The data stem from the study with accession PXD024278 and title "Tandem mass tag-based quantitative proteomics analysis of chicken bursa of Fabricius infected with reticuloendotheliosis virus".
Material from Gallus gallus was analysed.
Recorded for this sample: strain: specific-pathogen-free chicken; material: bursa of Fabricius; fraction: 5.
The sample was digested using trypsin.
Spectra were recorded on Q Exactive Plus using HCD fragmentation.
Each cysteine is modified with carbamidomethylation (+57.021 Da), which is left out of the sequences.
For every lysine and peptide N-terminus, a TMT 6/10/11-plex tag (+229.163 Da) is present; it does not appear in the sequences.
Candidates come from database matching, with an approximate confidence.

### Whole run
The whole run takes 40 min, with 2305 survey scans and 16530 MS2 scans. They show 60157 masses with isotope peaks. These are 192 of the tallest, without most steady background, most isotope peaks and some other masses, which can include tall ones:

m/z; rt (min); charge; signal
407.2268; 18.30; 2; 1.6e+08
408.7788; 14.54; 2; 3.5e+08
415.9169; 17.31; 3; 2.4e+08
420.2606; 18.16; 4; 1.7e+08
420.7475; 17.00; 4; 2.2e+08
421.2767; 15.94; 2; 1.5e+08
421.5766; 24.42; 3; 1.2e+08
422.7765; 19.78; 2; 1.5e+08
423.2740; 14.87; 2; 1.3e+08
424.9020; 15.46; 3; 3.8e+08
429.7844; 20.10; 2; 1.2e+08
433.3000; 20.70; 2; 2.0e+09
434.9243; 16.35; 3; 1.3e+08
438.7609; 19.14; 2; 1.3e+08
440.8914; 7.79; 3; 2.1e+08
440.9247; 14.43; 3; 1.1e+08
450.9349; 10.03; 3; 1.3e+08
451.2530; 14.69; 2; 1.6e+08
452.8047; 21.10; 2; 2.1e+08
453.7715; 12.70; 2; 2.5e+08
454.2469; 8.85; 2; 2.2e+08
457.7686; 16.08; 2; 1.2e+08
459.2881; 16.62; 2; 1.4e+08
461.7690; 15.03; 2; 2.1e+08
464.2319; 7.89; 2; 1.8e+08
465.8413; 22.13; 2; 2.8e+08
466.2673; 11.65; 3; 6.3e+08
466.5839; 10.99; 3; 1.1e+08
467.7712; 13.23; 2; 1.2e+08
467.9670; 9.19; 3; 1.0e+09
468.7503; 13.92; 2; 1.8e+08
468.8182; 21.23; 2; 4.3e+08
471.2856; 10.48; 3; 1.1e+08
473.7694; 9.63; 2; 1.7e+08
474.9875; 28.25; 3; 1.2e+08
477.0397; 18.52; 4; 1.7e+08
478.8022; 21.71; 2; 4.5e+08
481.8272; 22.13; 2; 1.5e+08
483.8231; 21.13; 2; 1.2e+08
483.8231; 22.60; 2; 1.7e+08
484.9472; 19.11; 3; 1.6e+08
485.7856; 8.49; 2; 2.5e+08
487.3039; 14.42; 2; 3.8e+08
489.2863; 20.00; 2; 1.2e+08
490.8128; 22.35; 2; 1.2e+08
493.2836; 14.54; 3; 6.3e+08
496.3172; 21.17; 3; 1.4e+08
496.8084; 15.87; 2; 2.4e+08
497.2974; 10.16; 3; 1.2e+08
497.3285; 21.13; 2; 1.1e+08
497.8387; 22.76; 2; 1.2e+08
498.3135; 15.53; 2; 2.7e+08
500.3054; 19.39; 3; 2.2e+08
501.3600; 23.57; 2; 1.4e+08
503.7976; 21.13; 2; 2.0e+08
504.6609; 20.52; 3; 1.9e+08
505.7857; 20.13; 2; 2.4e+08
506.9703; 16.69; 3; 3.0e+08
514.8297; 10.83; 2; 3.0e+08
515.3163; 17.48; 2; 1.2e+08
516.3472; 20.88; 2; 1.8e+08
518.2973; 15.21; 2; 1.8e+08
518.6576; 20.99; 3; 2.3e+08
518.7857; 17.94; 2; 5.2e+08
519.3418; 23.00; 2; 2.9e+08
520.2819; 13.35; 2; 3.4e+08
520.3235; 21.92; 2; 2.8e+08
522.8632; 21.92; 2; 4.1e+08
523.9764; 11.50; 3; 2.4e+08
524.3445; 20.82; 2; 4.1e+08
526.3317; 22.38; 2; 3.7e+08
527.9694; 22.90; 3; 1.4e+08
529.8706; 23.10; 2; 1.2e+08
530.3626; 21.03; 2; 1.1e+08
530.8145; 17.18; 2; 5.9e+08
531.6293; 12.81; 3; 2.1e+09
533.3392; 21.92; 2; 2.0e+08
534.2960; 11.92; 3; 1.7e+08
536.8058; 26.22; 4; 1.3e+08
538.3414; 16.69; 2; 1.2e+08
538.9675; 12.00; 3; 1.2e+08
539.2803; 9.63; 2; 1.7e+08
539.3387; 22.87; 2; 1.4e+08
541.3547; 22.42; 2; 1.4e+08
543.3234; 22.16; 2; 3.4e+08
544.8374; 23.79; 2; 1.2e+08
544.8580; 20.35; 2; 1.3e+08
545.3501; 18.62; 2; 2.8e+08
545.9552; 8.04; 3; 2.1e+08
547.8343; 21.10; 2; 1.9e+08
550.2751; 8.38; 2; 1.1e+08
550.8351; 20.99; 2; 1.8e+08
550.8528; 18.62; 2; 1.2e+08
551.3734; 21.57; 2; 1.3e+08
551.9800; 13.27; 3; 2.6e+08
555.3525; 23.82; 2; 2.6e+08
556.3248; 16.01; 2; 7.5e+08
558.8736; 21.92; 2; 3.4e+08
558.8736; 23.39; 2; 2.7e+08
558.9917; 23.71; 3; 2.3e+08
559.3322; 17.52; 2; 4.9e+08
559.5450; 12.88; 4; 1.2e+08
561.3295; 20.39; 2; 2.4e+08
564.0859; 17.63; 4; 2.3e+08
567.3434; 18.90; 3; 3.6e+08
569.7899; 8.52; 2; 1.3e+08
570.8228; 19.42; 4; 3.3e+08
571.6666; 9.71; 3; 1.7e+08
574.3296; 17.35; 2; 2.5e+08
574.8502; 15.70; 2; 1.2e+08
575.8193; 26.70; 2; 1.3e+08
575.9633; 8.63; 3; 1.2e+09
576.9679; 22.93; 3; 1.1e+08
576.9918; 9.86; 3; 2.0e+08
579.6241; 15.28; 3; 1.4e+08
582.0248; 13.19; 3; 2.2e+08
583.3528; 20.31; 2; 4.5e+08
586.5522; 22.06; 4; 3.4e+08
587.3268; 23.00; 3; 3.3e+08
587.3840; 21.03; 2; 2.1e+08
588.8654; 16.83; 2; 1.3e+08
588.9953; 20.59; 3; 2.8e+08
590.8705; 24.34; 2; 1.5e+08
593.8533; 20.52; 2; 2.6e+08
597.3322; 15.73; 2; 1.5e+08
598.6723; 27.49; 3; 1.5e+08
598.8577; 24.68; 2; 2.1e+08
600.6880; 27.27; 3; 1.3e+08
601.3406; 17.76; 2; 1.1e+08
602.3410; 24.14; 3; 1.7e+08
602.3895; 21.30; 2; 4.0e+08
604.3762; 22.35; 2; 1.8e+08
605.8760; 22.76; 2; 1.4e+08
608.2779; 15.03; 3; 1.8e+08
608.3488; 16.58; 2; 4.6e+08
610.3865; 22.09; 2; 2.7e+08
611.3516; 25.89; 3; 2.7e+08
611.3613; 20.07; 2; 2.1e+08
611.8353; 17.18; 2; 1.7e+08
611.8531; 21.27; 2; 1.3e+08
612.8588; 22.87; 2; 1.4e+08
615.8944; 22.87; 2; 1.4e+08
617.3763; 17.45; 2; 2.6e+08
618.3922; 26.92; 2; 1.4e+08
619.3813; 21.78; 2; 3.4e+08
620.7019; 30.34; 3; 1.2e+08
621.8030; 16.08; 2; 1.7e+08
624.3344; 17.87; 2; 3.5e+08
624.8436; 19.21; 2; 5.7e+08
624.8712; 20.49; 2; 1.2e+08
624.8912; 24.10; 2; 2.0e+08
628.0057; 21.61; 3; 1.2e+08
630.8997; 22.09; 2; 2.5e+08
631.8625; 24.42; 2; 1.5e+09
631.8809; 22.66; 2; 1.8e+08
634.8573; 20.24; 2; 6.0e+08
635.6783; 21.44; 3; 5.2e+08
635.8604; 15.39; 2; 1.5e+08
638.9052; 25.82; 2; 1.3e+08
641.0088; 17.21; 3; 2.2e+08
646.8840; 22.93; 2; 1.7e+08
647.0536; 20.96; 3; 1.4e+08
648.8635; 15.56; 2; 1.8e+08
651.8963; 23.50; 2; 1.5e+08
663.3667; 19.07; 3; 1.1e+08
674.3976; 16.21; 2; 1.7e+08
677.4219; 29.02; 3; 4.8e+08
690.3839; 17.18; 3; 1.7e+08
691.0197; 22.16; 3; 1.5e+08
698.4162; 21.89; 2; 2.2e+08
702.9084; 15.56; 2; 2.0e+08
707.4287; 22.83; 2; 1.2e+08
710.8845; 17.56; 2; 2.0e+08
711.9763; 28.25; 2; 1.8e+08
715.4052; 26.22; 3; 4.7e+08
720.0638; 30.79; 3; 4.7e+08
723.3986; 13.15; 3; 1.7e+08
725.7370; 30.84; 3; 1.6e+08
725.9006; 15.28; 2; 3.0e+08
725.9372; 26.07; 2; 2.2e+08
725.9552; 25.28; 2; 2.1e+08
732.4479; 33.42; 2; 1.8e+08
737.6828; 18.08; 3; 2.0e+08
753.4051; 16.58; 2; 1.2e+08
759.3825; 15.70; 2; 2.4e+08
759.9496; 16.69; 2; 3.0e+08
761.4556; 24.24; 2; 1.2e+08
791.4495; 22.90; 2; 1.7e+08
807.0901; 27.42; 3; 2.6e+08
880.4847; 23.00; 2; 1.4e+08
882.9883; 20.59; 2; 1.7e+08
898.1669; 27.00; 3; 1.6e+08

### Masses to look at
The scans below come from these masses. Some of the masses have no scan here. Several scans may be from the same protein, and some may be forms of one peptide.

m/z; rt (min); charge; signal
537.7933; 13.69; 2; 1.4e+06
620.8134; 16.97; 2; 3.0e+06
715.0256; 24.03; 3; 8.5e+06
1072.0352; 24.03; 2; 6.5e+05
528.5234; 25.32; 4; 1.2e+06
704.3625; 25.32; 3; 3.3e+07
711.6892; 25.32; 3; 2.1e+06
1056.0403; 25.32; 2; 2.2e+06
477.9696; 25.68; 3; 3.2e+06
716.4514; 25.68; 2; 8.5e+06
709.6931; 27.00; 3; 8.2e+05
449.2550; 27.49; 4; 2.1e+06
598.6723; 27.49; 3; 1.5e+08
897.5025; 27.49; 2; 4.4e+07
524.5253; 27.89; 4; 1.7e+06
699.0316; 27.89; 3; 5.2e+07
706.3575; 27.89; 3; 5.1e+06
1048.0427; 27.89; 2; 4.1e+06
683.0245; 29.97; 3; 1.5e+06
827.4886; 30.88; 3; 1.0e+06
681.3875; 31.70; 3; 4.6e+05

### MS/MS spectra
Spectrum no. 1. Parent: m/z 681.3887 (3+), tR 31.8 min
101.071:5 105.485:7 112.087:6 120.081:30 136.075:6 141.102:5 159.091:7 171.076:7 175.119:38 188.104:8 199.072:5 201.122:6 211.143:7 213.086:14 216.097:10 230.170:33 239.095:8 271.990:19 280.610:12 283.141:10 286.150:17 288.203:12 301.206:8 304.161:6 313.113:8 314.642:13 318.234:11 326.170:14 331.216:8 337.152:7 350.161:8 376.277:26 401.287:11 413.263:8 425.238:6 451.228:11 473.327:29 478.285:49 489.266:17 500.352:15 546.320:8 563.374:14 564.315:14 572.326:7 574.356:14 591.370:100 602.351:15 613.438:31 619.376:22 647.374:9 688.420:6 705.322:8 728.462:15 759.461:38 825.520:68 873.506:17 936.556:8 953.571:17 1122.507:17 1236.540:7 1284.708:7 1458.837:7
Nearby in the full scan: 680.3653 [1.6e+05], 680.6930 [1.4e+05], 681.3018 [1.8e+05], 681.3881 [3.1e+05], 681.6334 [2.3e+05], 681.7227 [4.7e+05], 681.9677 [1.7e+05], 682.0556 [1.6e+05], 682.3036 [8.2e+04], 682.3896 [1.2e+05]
Proposed peptide: TFLPANTDQPDIVLLR, secure
Source protein: Protein transport protein Sec31A (SEC31A, Q5F3X8)
Assigned peaks:
175.119 → y1
288.203 → y2
401.287 → y3
500.352 → y4
613.438 → y5
728.462 → y6
825.520 → y7
413.263 → y7++
953.571 → y8
331.216 → b1
478.285 → b2
591.370 → b3
688.420 → b4
759.461 → b5
873.506 → b6
936.556 → y8-NH3
563.374 → a3
188.104 → int(NT-CO)
211.143 → int(LP)
213.086 → int(PD)
216.097 → int(NT)
283.141 → int(PAN)
326.170 → int(PDI)
425.238 → int(PDIV)
101.071 → imm(Q)
112.087 → imm(R-NH3)
120.081 → imm(F)
230.170 → intact tag

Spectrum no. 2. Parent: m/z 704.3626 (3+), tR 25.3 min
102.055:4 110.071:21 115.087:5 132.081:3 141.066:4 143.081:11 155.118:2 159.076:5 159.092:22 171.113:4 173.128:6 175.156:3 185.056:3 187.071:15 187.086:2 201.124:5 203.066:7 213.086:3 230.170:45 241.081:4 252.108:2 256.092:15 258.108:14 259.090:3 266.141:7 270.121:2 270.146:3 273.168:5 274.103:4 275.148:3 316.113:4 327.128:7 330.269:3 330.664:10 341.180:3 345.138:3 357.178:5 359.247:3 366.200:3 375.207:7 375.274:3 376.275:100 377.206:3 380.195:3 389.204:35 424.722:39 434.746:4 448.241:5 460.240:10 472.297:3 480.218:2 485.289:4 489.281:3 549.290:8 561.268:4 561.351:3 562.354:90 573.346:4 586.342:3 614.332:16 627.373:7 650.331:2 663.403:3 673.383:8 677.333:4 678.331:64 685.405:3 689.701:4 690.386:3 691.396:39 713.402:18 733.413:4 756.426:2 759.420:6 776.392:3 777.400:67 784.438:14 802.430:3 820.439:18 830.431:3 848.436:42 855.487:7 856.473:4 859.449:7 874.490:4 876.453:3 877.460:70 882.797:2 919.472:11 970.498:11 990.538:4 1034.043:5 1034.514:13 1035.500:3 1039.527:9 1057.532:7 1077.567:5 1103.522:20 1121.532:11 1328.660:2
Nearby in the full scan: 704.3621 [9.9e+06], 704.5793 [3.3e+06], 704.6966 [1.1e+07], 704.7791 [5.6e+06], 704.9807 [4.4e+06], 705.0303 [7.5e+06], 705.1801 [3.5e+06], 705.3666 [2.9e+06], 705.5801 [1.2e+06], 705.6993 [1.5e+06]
Proposed peptide: M(+15.99)ATEVAADSLGEEWK, secure
Source protein: Small ribosomal subunit protein eS6 (RPS6, P47838)
Assigned peaks:
376.275 → y1
562.354 → y2
691.396 → y3
820.439 → y4
877.460 → y5
990.538 → y6
1077.567 → y7
377.206 → b1
448.241 → b2
549.290 → b3
678.331 → b4
777.400 → b5
848.436 → b6
919.472 → b7
1121.532 → b9
359.247 → y1-NH3
273.168 → y2-NH3++
673.383 → y3-H2O
802.430 → y4-H2O
859.449 → y5-H2O
485.289 → b3-CH4SO
614.332 → b4-CH4SO
713.402 → b5-CH4SO
784.438 → b6-CH4SO
830.431 → b6-H2O
970.498 → b8-CH4SO
1057.532 → b9-CH4SO
1103.522 → b9-H2O
115.087 → int(AA-CO)
143.081 → int(AA)
159.076 → int(AD-CO)
171.113 → int(VA)
173.128 → int(SL-CO)
185.056 → int(DS-H2O)
187.071 → int(AD)
201.124 → int(SL)
203.066 → int(DS)
241.081 → int(EE-H2O)
256.092 → int(ADS-H2O)
258.108 → int(AAD)
259.090 → int(EE)
274.103 → int(ADS)
316.113 → int(GEE)
345.138 → int(AADS)
357.178 → int(VAAD)
102.055 → imm(E)
159.092 → imm(W)
230.170 → intact tag

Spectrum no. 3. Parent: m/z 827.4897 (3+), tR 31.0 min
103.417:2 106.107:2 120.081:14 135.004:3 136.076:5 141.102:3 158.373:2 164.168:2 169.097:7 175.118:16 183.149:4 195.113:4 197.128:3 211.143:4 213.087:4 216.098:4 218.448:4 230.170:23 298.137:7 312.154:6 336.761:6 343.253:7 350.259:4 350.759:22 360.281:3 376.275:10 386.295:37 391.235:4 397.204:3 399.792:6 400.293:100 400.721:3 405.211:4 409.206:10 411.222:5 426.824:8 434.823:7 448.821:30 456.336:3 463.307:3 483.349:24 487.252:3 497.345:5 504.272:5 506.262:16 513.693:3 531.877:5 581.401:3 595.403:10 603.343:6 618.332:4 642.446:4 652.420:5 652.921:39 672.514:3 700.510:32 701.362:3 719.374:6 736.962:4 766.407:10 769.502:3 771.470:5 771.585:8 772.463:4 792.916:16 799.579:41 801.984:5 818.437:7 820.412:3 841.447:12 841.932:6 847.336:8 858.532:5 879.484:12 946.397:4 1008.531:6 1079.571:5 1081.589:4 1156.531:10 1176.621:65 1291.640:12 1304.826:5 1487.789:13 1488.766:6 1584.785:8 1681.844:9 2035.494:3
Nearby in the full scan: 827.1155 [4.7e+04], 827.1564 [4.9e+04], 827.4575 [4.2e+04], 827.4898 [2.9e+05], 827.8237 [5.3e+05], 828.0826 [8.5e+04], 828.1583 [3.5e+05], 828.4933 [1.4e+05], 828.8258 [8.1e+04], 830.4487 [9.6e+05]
Proposed peptide: LKVPPPVDPAELYVVTER, secure
Source protein: Small ribosomal subunit protein mS26 (MRPS26, A0A8V0YWX5)
Assigned peaks:
175.118 → y1
405.211 → y3
504.272 → y4
603.343 → y5
766.407 → y6
879.484 → y7
1008.531 → y8
1079.571 → y9
1176.621 → y10
1291.640 → y11
792.916 → y14++
841.447 → y15++
343.253 → b1
700.510 → b2
350.759 → b2++
799.579 → b3
400.293 → b3++
448.821 → b4++
497.345 → b5++
595.403 → b7++
1304.826 → b8
652.921 → b8++
736.962 → b10++
487.252 → y4-NH3
672.514 → a2
771.585 → a3
141.102 → int(PA-CO)
169.097 → int(PA)
195.113 → int(PP)
197.128 → int(VP)
213.087 → int(DP)
298.137 → int(PAE)
312.154 → int(PVD)
391.235 → int(VPPP)
409.206 → int(PPVD)
411.222 → int(PAEL)
506.262 → int(PPPVD)
136.076 → imm(Y)
230.170 → intact tag

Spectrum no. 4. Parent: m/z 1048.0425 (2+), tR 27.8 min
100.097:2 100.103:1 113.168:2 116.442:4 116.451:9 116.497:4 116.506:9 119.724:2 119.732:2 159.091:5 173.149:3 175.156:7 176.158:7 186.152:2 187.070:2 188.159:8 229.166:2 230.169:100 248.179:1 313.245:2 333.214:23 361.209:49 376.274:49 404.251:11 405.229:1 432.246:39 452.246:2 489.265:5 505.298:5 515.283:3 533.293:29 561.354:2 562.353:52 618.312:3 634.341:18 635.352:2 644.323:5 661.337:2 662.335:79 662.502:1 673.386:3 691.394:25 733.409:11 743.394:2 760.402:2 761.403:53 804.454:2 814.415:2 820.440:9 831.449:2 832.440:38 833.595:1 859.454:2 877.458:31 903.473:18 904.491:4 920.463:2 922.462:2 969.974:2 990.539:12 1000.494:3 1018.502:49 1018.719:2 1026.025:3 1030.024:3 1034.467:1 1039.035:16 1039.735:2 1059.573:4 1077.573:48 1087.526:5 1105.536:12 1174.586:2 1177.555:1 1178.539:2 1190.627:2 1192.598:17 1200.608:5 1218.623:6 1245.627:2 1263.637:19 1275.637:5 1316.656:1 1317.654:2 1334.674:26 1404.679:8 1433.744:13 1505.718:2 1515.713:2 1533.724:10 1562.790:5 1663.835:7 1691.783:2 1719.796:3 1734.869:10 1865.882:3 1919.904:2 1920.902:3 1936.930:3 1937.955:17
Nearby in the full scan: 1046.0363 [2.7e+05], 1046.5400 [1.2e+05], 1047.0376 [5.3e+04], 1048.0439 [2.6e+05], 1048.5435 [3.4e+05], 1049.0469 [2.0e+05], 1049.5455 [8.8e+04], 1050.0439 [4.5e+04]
Relative to scan 2, the neutral mass is about 16.00 Da lighter. The peaks in common include that scan's y1, y2, y3, y4, y5, y6 and y7. Shifted by that mass: scan 2's b1 to 361.209, b2 to 432.246, b3 to 533.293, b4 to 662.335, b5 to 761.403.
Proposed peptide: MATEVAADSLGEEWK, secure
Source protein: Small ribosomal subunit protein eS6 (RPS6, P47838)
Assigned peaks:
376.274 → y1
562.353 → y2
691.394 → y3
820.440 → y4
877.458 → y5
990.539 → y6
1077.573 → y7
1192.598 → y8
1263.637 → y9
1334.674 → y10
1433.744 → y11
1562.790 → y12
1663.835 → y13
1734.869 → y14
361.209 → b1
432.246 → b2
533.293 → b3
662.335 → b4
761.403 → b5
832.440 → b6
903.473 → b7
1018.502 → b8
1105.536 → b9
1218.623 → b10
1275.637 → b11
1404.679 → b12
1533.724 → b13
1719.796 → b14
673.386 → y3-H2O
859.454 → y5-H2O
1174.586 → y8-H2O
1245.627 → y9-H2O
1316.656 → y10-H2O
1317.654 → y10-NH3
515.283 → b3-H2O
644.323 → b4-H2O
743.394 → b5-H2O
1000.494 → b8-H2O
1087.526 → b9-H2O
1200.608 → b10-H2O
1515.713 → b13-H2O
333.214 → a1
404.251 → a2
505.298 → a3
634.341 → a4
733.409 → a5
1190.627 → a10
1039.035 → parent-H2O++
187.070 → int(AD)
159.091 → imm(W)
230.169 → intact tag

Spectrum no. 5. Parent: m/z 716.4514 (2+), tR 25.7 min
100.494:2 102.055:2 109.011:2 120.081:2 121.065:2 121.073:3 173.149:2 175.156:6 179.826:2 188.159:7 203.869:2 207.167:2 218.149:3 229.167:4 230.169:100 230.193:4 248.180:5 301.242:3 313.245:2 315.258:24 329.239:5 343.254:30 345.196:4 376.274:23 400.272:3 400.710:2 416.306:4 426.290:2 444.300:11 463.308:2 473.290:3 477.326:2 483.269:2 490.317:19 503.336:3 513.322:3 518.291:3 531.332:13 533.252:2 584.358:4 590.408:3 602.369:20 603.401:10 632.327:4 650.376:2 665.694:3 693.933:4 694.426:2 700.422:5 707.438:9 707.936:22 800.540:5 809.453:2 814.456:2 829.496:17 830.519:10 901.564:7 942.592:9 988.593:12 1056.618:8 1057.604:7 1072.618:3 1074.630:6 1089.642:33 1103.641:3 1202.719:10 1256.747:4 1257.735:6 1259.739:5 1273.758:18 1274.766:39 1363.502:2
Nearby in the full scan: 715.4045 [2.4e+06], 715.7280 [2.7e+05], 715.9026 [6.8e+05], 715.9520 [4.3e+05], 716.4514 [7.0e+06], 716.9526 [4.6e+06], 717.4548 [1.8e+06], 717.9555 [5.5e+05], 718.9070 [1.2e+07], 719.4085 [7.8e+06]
Proposed peptide: ITSALNLNK, secure
Source protein: Protein transport protein Sec31A (SEC31A, Q5F3X8)
Assigned peaks:
376.274 → y1
490.317 → y2
603.401 → y3
830.519 → y5
901.564 → y6
988.593 → y7
1089.642 → y8
343.254 → b1
444.300 → b2
531.332 → b3
602.369 → b4
829.496 → b6
1056.618 → b8
473.290 → y2-NH3
700.422 → y4-NH3
1072.618 → y8-NH3
426.290 → b2-H2O
513.322 → b3-H2O
584.358 → b4-H2O
315.258 → a1
416.306 → a2
503.336 → a3
707.438 → parent-H2O++
707.936 → parent-NH3++
230.169 → intact tag

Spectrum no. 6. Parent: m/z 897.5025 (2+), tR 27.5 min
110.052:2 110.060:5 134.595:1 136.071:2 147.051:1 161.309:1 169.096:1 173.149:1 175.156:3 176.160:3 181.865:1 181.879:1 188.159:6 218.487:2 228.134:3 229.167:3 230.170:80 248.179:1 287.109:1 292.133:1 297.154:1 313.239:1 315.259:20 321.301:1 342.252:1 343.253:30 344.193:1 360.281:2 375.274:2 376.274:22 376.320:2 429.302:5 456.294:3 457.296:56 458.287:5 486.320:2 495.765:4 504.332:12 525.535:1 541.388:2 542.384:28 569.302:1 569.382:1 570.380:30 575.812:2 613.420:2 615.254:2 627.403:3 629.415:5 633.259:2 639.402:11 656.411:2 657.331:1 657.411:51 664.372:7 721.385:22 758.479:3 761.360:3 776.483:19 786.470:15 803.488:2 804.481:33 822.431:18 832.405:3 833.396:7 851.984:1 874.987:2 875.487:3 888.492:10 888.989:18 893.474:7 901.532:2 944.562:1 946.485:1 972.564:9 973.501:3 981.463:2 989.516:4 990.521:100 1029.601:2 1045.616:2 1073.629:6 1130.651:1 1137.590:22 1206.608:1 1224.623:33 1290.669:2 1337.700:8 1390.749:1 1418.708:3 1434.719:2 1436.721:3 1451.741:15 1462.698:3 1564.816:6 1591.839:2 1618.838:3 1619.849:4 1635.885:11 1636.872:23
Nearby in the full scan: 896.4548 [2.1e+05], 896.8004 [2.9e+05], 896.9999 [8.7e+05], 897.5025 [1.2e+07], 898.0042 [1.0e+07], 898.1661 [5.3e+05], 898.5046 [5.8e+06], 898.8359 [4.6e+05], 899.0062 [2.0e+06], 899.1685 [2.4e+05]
Proposed peptide: LNISFPATGCQK, secure
Source protein: Small ribosomal subunit protein eS6 (RPS6, P47838)
Assigned peaks:
376.274 → y1
504.332 → y2
721.385 → y4
822.431 → y5
893.474 → y6
990.521 → y7
495.765 → y7++
1137.590 → y8
569.302 → y8++
1224.623 → y9
1337.700 → y10
1451.741 → y11
343.253 → b1
457.296 → b2
570.380 → b3
657.411 → b4
804.481 → b5
901.532 → b6
972.564 → b7
1290.669 → b10
486.320 → y2-H2O
973.501 → y7-NH3
1206.608 → y9-H2O
1434.719 → y11-NH3
639.402 → b4-H2O
786.470 → b5-H2O
315.259 → a1
429.302 → a2
542.384 → a3
629.415 → a4
776.483 → a5
888.492 → parent-H2O++
888.989 → parent-NH3++
169.096 → int(PA)
228.134 → int(NI)
615.254 → int(PATGCQ)
230.170 → intact tag

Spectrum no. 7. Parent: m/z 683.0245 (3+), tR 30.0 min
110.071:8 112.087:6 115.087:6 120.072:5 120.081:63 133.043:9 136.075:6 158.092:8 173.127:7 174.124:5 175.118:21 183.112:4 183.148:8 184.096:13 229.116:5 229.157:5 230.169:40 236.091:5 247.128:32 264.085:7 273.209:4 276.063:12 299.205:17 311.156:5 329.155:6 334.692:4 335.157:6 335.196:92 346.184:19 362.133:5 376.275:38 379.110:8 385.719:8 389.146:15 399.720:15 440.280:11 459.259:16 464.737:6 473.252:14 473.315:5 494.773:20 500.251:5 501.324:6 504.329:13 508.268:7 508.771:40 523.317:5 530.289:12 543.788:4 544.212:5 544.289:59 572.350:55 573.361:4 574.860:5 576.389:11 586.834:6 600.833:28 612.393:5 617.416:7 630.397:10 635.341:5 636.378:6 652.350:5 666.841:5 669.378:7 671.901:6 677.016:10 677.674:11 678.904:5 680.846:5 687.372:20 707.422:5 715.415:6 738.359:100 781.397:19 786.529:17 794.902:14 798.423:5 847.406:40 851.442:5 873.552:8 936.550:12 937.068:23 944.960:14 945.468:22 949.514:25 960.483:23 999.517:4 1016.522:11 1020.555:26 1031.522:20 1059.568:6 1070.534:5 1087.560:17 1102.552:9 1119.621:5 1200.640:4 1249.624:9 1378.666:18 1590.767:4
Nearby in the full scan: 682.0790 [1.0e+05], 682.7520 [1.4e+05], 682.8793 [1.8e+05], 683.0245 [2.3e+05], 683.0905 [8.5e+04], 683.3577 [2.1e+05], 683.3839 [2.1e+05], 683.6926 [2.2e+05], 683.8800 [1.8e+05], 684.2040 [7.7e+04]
Proposed peptide: ARPDEFAALCDLLGNR, secure
Source protein: Protein transport protein Sec31A (SEC31A, Q5F3X8)
Assigned peaks:
175.118 → y1
346.184 → y3
459.259 → y4
572.350 → y5
687.372 → y6
847.406 → y7
960.483 → y8
1031.522 → y9
1102.552 → y10
1249.624 → y11
1378.666 → y12
1590.767 → y14
229.157 → b2++
669.378 → b4
335.196 → b4++
798.423 → b5
399.720 → b5++
473.252 → b6++
1016.522 → b7
508.771 → b7++
1087.560 → b8
544.289 → b8++
1200.640 → b9
600.833 → b9++
680.846 → b10++
738.359 → b11++
794.902 → b12++
851.442 → b13++
158.092 → y1-NH3
329.155 → y3-NH3
440.280 → b2-NH3
652.350 → b4-NH3
781.397 → b5-NH3
464.737 → b6-NH3++
999.517 → b7-NH3
500.251 → b7-NH3++
1070.534 → b8-NH3
273.209 → a1
1059.568 → a8
677.016 → parent-H2O+++
229.116 → int(DL)
276.063 → int(CD)
389.146 → int(LCD)
112.087 → imm(R-NH3)
120.081 → imm(F)
133.043 → imm(C(cam))
230.169 → intact tag

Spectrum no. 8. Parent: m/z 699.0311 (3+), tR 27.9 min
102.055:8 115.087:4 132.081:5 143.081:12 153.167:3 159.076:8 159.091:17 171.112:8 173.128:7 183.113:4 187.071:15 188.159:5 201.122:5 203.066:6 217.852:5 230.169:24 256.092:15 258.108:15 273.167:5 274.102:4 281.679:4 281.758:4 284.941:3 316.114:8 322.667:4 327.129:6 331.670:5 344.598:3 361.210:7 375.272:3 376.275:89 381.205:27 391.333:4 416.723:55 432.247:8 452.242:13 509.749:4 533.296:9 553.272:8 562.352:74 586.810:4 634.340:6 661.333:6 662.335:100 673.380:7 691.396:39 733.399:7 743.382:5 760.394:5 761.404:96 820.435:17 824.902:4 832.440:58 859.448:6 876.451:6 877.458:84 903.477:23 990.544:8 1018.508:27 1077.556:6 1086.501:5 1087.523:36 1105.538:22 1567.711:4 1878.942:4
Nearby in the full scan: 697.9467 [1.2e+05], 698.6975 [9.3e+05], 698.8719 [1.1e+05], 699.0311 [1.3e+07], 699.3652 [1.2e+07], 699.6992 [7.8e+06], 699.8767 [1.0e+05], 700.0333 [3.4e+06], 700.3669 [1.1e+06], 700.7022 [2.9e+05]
The same neutral mass as scan 4, in a different charge state and at about the same time. Shared peaks include that scan's b8, b9, y1, y2, y3, y4, y5 and y6.
Proposed peptide: MATEVAADSLGEEWK, secure
Source protein: Small ribosomal subunit protein eS6 (RPS6, P47838)
Assigned peaks:
376.275 → y1
562.352 → y2
281.679 → y2++
691.396 → y3
820.435 → y4
877.458 → y5
990.544 → y6
361.210 → b1
432.247 → b2
533.296 → b3
662.335 → b4
761.404 → b5
832.440 → b6
903.477 → b7
1018.508 → b8
1105.538 → b9
273.167 → y2-NH3++
673.380 → y3-H2O
859.448 → y5-H2O
1087.523 → b9-H2O
634.340 → a4
115.087 → int(AA-CO)
143.081 → int(AA)
159.076 → int(AD-CO)
171.112 → int(VA)
173.128 → int(SL-CO)
183.113 → int(SL-H2O)
187.071 → int(AD)
201.122 → int(SL)
203.066 → int(DS)
256.092 → int(ADS-H2O)
258.108 → int(AAD)
274.102 → int(ADS)
316.114 → int(GEE)
102.055 → imm(E)
159.091 → imm(W)
230.169 → intact tag

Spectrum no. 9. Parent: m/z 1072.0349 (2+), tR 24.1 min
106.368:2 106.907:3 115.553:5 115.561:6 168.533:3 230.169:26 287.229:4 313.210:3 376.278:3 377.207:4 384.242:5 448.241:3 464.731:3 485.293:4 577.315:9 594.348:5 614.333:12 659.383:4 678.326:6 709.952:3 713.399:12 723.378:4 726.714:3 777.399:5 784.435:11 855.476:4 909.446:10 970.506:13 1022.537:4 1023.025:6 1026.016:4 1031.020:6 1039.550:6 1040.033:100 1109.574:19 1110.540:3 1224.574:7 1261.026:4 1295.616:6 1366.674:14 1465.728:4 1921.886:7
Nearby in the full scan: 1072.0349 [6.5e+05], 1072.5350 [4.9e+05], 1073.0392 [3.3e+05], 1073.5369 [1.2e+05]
Relative to scan 2, the neutral mass is about 31.99 Da heavier. The peaks in common include that scan's b1, b2, b4, b5 and y1. Shifted by that mass: that scan's y2 to 594.348, y3 to 723.378, y5 to 909.446, y6 to 1022.537, y7 to 1109.574.
Proposed peptide: M(+15.99)ATEVAADSLGEEW(+31.99)K, probable
Source protein: Small ribosomal subunit protein eS6 (RPS6, P47838)
Assigned peaks:
376.278 → y1
594.348 → y2
723.378 → y3
909.446 → y5
1022.537 → y6
1109.574 → y7
1224.574 → y8
1295.616 → y9
1366.674 → y10
1465.728 → y11
377.207 → b1
448.241 → b2
678.326 → b4
777.399 → b5
577.315 → y2-NH3
384.242 → b2-CH4SO
485.293 → b3-CH4SO
614.333 → b4-CH4SO
713.399 → b5-CH4SO
784.435 → b6-CH4SO
855.476 → b7-CH4SO
970.506 → b8-CH4SO
1040.033 → parent-CH4SO++
230.169 → intact tag

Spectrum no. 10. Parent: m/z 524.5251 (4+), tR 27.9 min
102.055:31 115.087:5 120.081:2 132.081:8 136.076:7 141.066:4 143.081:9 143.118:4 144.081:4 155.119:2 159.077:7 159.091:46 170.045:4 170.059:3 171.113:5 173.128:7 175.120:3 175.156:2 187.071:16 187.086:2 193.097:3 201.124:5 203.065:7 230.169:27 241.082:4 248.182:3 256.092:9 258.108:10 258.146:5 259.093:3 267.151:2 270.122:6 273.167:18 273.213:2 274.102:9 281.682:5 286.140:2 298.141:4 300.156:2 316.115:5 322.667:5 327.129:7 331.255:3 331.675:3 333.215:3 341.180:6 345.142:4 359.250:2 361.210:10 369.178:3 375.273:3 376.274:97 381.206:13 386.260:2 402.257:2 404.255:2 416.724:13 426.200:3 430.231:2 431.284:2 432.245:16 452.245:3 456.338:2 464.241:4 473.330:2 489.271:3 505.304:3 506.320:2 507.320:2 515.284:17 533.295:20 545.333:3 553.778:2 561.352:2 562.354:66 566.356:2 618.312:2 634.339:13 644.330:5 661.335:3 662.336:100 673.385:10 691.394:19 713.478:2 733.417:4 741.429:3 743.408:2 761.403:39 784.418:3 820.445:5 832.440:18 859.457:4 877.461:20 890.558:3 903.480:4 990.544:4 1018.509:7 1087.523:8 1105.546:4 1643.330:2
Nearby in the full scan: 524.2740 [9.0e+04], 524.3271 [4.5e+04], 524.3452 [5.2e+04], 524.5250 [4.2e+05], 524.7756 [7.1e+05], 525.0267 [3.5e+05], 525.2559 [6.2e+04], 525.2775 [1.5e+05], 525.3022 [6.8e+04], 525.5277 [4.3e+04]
The same neutral mass as scan 8, in a different charge state and at about the same time. The peaks in common include that scan's b9, y1, y2, y2++, y3, y4, y5 and y6.
Proposed peptide: MATEVAADSLGEEWK, secure
Source protein: Small ribosomal subunit protein eS6 (RPS6, P47838)
Assigned peaks:
376.274 → y1
562.354 → y2
281.682 → y2++
691.394 → y3
820.445 → y4
877.461 → y5
990.544 → y6
361.210 → b1
432.245 → b2
533.295 → b3
662.336 → b4
761.403 → b5
832.440 → b6
903.480 → b7
1018.509 → b8
1105.546 → b9
359.250 → y1-NH3
545.333 → y2-NH3
273.167 → y2-NH3++
673.385 → y3-H2O
859.457 → y5-H2O
430.231 → y5-H2O++
515.284 → b3-H2O
644.330 → b4-H2O
1087.523 → b9-H2O
333.215 → a1
404.255 → a2
505.304 → a3
634.339 → a4
115.087 → int(AA-CO)
143.081 → int(AA)
143.118 → int(VA-CO)
159.077 → int(AD-CO)
171.113 → int(VA)
173.128 → int(SL-CO)
187.071 → int(AD)
201.124 → int(SL)
203.065 → int(DS)
241.082 → int(EE-H2O)
256.092 → int(ADS-H2O)
258.108 → int(AAD)
258.146 → int(SLG)
259.093 → int(EE)
274.102 → int(ADS)
300.156 → int(EVA)
316.115 → int(GEE)
345.142 → int(AADS)
102.055 → imm(E)
159.091 → imm(W)
230.169 → intact tag

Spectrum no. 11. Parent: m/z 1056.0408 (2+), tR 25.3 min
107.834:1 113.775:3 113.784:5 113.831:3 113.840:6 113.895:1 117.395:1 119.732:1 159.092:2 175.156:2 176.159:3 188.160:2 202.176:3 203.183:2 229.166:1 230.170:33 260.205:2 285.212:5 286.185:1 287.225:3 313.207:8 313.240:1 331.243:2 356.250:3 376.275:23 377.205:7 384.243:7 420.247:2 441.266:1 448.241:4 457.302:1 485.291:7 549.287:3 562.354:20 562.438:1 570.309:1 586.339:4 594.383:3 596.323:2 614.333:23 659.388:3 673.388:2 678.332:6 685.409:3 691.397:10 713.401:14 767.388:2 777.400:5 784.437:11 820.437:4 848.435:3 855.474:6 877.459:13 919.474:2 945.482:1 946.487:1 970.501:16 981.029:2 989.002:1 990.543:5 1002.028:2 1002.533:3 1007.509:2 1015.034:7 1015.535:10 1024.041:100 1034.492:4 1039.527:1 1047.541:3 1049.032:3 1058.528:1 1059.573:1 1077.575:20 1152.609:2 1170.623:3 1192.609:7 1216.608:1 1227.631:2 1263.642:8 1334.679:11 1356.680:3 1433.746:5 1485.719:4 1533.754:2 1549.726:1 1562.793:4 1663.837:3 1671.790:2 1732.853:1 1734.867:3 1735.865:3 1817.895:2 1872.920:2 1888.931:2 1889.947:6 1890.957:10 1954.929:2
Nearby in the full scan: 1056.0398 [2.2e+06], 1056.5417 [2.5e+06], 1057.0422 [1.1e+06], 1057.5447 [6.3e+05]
Same neutral mass as scan 2, in a different charge state and at about the same time. Shared peaks include that scan's b7, y1, y2, y3, y4, y5, y6 and y7.
Proposed peptide: M(+15.99)ATEVAADSLGEEWK, secure
Source protein: Small ribosomal subunit protein eS6 (RPS6, P47838)
Assigned peaks:
376.275 → y1
562.354 → y2
691.397 → y3
820.437 → y4
877.459 → y5
990.543 → y6
1077.575 → y7
1192.609 → y8
1263.642 → y9
1334.679 → y10
1433.746 → y11
1562.793 → y12
1663.837 → y13
1734.867 → y14
377.205 → b1
448.241 → b2
549.287 → b3
678.332 → b4
777.400 → b5
848.435 → b6
919.474 → b7
1034.492 → b8
1549.726 → b13
673.388 → y3-H2O
1059.573 → y7-H2O
384.243 → b2-CH4SO
485.291 → b3-CH4SO
614.333 → b4-CH4SO
713.401 → b5-CH4SO
784.437 → b6-CH4SO
855.474 → b7-CH4SO
970.501 → b8-CH4SO
1170.623 → b10-CH4SO
1216.608 → b10-H2O
1227.631 → b11-CH4SO
1356.680 → b12-CH4SO
1485.719 → b13-CH4SO
420.247 → a2
1024.041 → parent-CH4SO++
159.092 → imm(W)
230.170 → intact tag
1735.865 → y14 M+1

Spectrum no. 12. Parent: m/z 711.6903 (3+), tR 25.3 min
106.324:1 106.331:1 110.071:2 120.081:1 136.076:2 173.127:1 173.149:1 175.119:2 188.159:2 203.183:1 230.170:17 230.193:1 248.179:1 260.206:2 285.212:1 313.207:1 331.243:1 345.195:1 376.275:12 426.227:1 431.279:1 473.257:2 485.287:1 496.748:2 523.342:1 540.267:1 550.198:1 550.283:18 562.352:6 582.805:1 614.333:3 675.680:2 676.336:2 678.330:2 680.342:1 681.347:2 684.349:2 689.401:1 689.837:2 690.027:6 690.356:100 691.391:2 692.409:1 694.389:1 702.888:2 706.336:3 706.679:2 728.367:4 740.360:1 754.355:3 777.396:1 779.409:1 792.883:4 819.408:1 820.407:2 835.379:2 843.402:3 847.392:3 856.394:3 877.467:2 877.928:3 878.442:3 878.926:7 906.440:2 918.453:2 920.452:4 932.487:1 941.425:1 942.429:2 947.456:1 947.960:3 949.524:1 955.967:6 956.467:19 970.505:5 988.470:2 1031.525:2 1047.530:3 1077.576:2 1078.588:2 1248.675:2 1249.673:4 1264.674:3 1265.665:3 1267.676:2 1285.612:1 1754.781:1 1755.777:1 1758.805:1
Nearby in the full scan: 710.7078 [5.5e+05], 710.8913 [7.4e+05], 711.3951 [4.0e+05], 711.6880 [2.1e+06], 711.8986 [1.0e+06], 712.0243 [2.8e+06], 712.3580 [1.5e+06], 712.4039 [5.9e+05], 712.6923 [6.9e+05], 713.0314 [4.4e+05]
Proposed peptide: M(+15.99)ATEVAADSLGEEWK + a sodium ion in place of a proton (+21.982 Da) (site open), uncertain
Source protein: Small ribosomal subunit protein eS6 (RPS6, P47838), if the peptide is right
Assigned peaks:
376.275 → y1
562.352 → y2
691.391 → y3
877.467 → y5
1077.576 → y7
1285.612 → y9
728.367 → y11++
792.883 → y12++
843.402 → y13++
878.926 → y14++
678.330 → b4
777.396 → b5
485.287 → b3-CH4SO
614.333 → b4-CH4SO
690.356 → parent-CH4SO+++
230.170 → intact tag
1078.588 → y7 M+1

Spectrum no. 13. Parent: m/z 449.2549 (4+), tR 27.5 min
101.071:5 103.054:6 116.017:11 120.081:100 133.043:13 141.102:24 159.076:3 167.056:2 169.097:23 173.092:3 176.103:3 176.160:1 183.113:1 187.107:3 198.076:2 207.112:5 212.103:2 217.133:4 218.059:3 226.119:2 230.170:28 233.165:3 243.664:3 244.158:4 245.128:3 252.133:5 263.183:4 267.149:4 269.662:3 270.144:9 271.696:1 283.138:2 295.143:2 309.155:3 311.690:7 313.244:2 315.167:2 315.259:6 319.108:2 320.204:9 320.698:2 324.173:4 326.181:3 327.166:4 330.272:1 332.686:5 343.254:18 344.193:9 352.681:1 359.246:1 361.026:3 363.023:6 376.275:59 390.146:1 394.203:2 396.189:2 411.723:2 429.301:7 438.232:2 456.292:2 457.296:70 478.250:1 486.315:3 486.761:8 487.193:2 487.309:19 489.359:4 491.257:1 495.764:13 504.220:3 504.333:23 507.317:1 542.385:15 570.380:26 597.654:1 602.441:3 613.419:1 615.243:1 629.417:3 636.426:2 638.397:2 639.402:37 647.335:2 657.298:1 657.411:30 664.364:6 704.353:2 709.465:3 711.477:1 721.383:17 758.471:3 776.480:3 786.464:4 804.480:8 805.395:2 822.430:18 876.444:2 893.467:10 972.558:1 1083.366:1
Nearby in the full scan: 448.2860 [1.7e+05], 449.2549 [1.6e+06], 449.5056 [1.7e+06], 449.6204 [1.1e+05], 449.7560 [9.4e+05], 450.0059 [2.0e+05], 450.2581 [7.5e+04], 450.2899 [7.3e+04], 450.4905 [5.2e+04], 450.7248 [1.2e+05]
The same neutral mass as scan 6, in a different charge state and at about the same time. Recurring here: scan 6's b4, b5, y1, y2, y4, y5, y6 and y7++.
Proposed peptide: LNISFPATGCQK, secure
Source protein: Small ribosomal subunit protein eS6 (RPS6, P47838)
Assigned peaks:
376.275 → y1
504.333 → y2
664.364 → y3
332.686 → y3++
721.383 → y4
822.430 → y5
411.723 → y5++
893.467 → y6
495.764 → y7++
343.254 → b1
457.296 → b2
570.380 → b3
657.411 → b4
804.480 → b5
359.246 → y1-NH3
487.309 → y2-NH3
244.158 → y2-NH3++
647.335 → y3-NH3
324.173 → y3-NH3++
704.353 → y4-NH3
352.681 → y4-NH3++
876.444 → y6-NH3
438.232 → y6-H2O++
486.761 → y7-H2O++
639.402 → b4-H2O
786.464 → b5-H2O
315.259 → a1
429.301 → a2
542.385 → a3
629.417 → a4
776.480 → a5
141.102 → int(PA-CO)
159.076 → int(TG)
169.097 → int(PA)
173.092 → int(AT)
217.133 → int(FP-CO)
218.059 → int(GC)
245.128 → int(FP)
252.133 → int(PAT-H2O)
270.144 → int(PAT)
315.167 → int(NIS)
319.108 → int(TGC)
327.166 → int(PATG)
390.146 → int(ATGC)
487.193 → int(PATGC)
101.071 → imm(Q)
120.081 → imm(F)
133.043 → imm(C(cam))
230.170 → intact tag

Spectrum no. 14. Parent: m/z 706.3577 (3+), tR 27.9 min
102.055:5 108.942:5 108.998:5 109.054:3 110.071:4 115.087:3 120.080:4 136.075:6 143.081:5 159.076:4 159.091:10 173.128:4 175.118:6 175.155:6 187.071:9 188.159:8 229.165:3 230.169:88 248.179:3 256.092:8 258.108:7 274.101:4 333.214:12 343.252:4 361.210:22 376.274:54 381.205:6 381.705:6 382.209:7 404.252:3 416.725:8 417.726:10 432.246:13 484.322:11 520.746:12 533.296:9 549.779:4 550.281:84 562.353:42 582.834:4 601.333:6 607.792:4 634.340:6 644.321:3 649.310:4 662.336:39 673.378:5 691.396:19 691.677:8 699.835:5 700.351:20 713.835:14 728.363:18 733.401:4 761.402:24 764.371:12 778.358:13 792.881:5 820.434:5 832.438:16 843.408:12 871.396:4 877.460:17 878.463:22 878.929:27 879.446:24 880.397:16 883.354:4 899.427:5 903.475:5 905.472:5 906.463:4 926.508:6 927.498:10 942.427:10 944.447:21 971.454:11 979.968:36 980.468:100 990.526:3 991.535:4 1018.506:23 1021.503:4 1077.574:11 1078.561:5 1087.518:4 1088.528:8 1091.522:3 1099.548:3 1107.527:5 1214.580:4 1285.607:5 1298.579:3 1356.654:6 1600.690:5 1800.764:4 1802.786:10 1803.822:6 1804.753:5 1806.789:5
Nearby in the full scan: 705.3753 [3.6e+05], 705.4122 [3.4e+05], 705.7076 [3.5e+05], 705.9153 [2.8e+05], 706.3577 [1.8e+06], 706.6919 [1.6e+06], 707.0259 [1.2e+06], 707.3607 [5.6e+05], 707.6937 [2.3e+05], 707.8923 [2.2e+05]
Proposed peptide: unidentified

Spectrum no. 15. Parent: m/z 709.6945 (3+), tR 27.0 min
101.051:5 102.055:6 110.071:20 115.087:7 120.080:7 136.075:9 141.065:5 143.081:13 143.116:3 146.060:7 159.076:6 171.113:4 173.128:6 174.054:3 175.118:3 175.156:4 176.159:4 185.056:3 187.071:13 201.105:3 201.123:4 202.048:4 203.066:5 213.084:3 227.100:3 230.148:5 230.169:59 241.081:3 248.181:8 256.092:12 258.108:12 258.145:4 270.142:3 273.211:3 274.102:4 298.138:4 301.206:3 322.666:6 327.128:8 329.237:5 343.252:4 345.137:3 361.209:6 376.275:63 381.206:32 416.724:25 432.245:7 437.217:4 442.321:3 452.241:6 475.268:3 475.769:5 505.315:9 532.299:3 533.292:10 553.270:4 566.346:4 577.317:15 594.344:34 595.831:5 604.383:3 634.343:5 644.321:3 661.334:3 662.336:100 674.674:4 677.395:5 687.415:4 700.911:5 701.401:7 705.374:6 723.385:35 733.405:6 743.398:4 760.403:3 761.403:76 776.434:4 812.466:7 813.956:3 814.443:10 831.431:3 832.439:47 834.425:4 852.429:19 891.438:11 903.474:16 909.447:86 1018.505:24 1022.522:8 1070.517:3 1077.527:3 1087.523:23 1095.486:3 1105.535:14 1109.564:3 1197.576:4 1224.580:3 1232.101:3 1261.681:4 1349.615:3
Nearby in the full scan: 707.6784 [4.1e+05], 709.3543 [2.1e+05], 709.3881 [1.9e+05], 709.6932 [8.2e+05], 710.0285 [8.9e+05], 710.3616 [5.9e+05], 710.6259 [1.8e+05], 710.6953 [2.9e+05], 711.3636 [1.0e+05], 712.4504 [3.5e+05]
Relative to scan 9, the neutral mass is about 15.99 Da lighter. Shared peaks include that scan's y1, y2, y3, y5, y6, y7 and y8. Shifted by that mass: that scan's b1 to 361.209, b2 to 432.245, b4 to 662.336, b5 to 761.403.
Proposed peptide: MATEVAADSLGEEW(+31.99)K, probable
Source protein: Small ribosomal subunit protein eS6 (RPS6, P47838)
Assigned peaks:
376.275 → y1
594.344 → y2
723.385 → y3
852.429 → y4
909.447 → y5
1022.522 → y6
1109.564 → y7
1224.580 → y8
361.209 → b1
432.245 → b2
533.292 → b3
662.336 → b4
761.403 → b5
832.439 → b6
903.474 → b7
1018.505 → b8
1105.535 → b9
577.317 → y2-NH3
705.374 → y3-H2O
834.425 → y4-H2O
891.438 → y5-H2O
644.321 → b4-H2O
743.398 → b5-H2O
1087.523 → b9-H2O
634.343 → a4
733.405 → a5
115.087 → int(AA-CO)
143.081 → int(AA)
143.116 → int(VA-CO)
159.076 → int(AD-CO)
171.113 → int(VA)
173.128 → int(SL-CO)
185.056 → int(DS-H2O)
187.071 → int(AD)
201.123 → int(SL)
203.066 → int(DS)
256.092 → int(ADS-H2O)
258.108 → int(AAD)
258.145 → int(SLG)
274.102 → int(ADS)
345.137 → int(AADS)
102.055 → imm(E)
230.169 → intact tag

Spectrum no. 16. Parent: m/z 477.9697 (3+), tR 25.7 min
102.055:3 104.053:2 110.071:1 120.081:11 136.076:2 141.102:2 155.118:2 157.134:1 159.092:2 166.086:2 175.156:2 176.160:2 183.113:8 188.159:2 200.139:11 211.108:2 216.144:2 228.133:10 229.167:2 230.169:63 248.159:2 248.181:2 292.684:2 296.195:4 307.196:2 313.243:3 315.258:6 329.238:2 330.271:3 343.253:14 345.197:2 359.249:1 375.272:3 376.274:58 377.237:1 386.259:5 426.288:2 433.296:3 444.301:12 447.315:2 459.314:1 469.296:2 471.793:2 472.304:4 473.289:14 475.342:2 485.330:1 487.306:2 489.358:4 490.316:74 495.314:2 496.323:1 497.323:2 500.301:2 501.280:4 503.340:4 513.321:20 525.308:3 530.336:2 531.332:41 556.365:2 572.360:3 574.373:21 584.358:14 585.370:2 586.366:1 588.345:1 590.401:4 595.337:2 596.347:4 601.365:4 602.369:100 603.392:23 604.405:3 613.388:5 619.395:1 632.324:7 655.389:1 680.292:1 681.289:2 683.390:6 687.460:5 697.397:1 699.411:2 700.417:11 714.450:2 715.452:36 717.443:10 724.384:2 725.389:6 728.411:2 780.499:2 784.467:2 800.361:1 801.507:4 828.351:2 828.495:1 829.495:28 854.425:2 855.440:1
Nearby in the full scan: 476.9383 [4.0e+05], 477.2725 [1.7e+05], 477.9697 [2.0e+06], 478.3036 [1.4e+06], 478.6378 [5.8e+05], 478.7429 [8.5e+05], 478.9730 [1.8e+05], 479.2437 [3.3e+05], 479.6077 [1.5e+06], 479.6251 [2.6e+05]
The same neutral mass as scan 5, in a different charge state and at about the same time. The peaks in common include scan 5's b1, b2, b3, b4, b6, y1 and y2.
Proposed peptide: ITSALNLNK, secure
Source protein: Protein transport protein Sec31A (SEC31A, Q5F3X8)
Assigned peaks:
376.274 → y1
490.316 → y2
717.443 → y4
343.253 → b1
444.301 → b2
531.332 → b3
602.369 → b4
715.452 → b5
829.495 → b6
359.249 → y1-NH3
472.304 → y2-H2O
473.289 → y2-NH3
700.417 → y4-NH3
426.288 → b2-H2O
513.321 → b3-H2O
584.358 → b4-H2O
315.258 → a1
503.340 → a3
574.373 → a4
687.460 → a5
200.139 → int(LN-CO)
228.133 → int(LN)
230.169 → intact tag

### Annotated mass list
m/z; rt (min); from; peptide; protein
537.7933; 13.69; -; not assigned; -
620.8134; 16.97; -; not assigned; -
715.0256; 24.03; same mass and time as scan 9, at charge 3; M(+15.99)ATEVAADSLGEEW(+31.99)K; RPS6
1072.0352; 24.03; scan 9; M(+15.99)ATEVAADSLGEEW(+31.99)K; RPS6
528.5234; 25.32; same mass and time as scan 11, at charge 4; M(+15.99)ATEVAADSLGEEWK; RPS6
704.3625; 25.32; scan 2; M(+15.99)ATEVAADSLGEEWK; RPS6
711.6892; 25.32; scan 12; M(+15.99)ATEVAADSLGEEWK, carrying a sodium ion in place of a proton (+21.982 Da) at an undetermined site (only a guess); RPS6, if the peptide is right
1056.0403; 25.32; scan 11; M(+15.99)ATEVAADSLGEEWK; RPS6
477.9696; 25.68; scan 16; ITSALNLNK; SEC31A
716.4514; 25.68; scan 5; ITSALNLNK; SEC31A
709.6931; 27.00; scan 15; MATEVAADSLGEEW(+31.99)K; RPS6
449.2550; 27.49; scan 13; LNISFPATGCQK; RPS6
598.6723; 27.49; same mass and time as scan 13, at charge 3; LNISFPATGCQK; RPS6
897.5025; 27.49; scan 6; LNISFPATGCQK; RPS6
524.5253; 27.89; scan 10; MATEVAADSLGEEWK; RPS6
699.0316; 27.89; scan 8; MATEVAADSLGEEWK; RPS6
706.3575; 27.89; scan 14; not assigned; -
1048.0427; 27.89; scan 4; MATEVAADSLGEEWK; RPS6
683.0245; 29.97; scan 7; ARPDEFAALCDLLGNR; SEC31A
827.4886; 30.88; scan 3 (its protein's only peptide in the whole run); LKVPPPVDPAELYVVTER; MRPS26 (rests on one peptide)
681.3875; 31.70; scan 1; TFLPANTDQPDIVLLR; SEC31A

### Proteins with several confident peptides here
- Scans 1, 5, 7 and 16: 3 peptides of Protein transport protein Sec31A (SEC31A, Q5F3X8). These scans cover residues 504-512, 666-681 and 774-789 of its 1227 residues.
- Scans 2, 4, 6, 8, 9, 10, 11, 13 and 15: 2 peptides of Small ribosomal subunit protein eS6 (RPS6, P47838). These scans cover residues 3-14 and 32-46 of its 249 residues. Scan 12 may belong here too.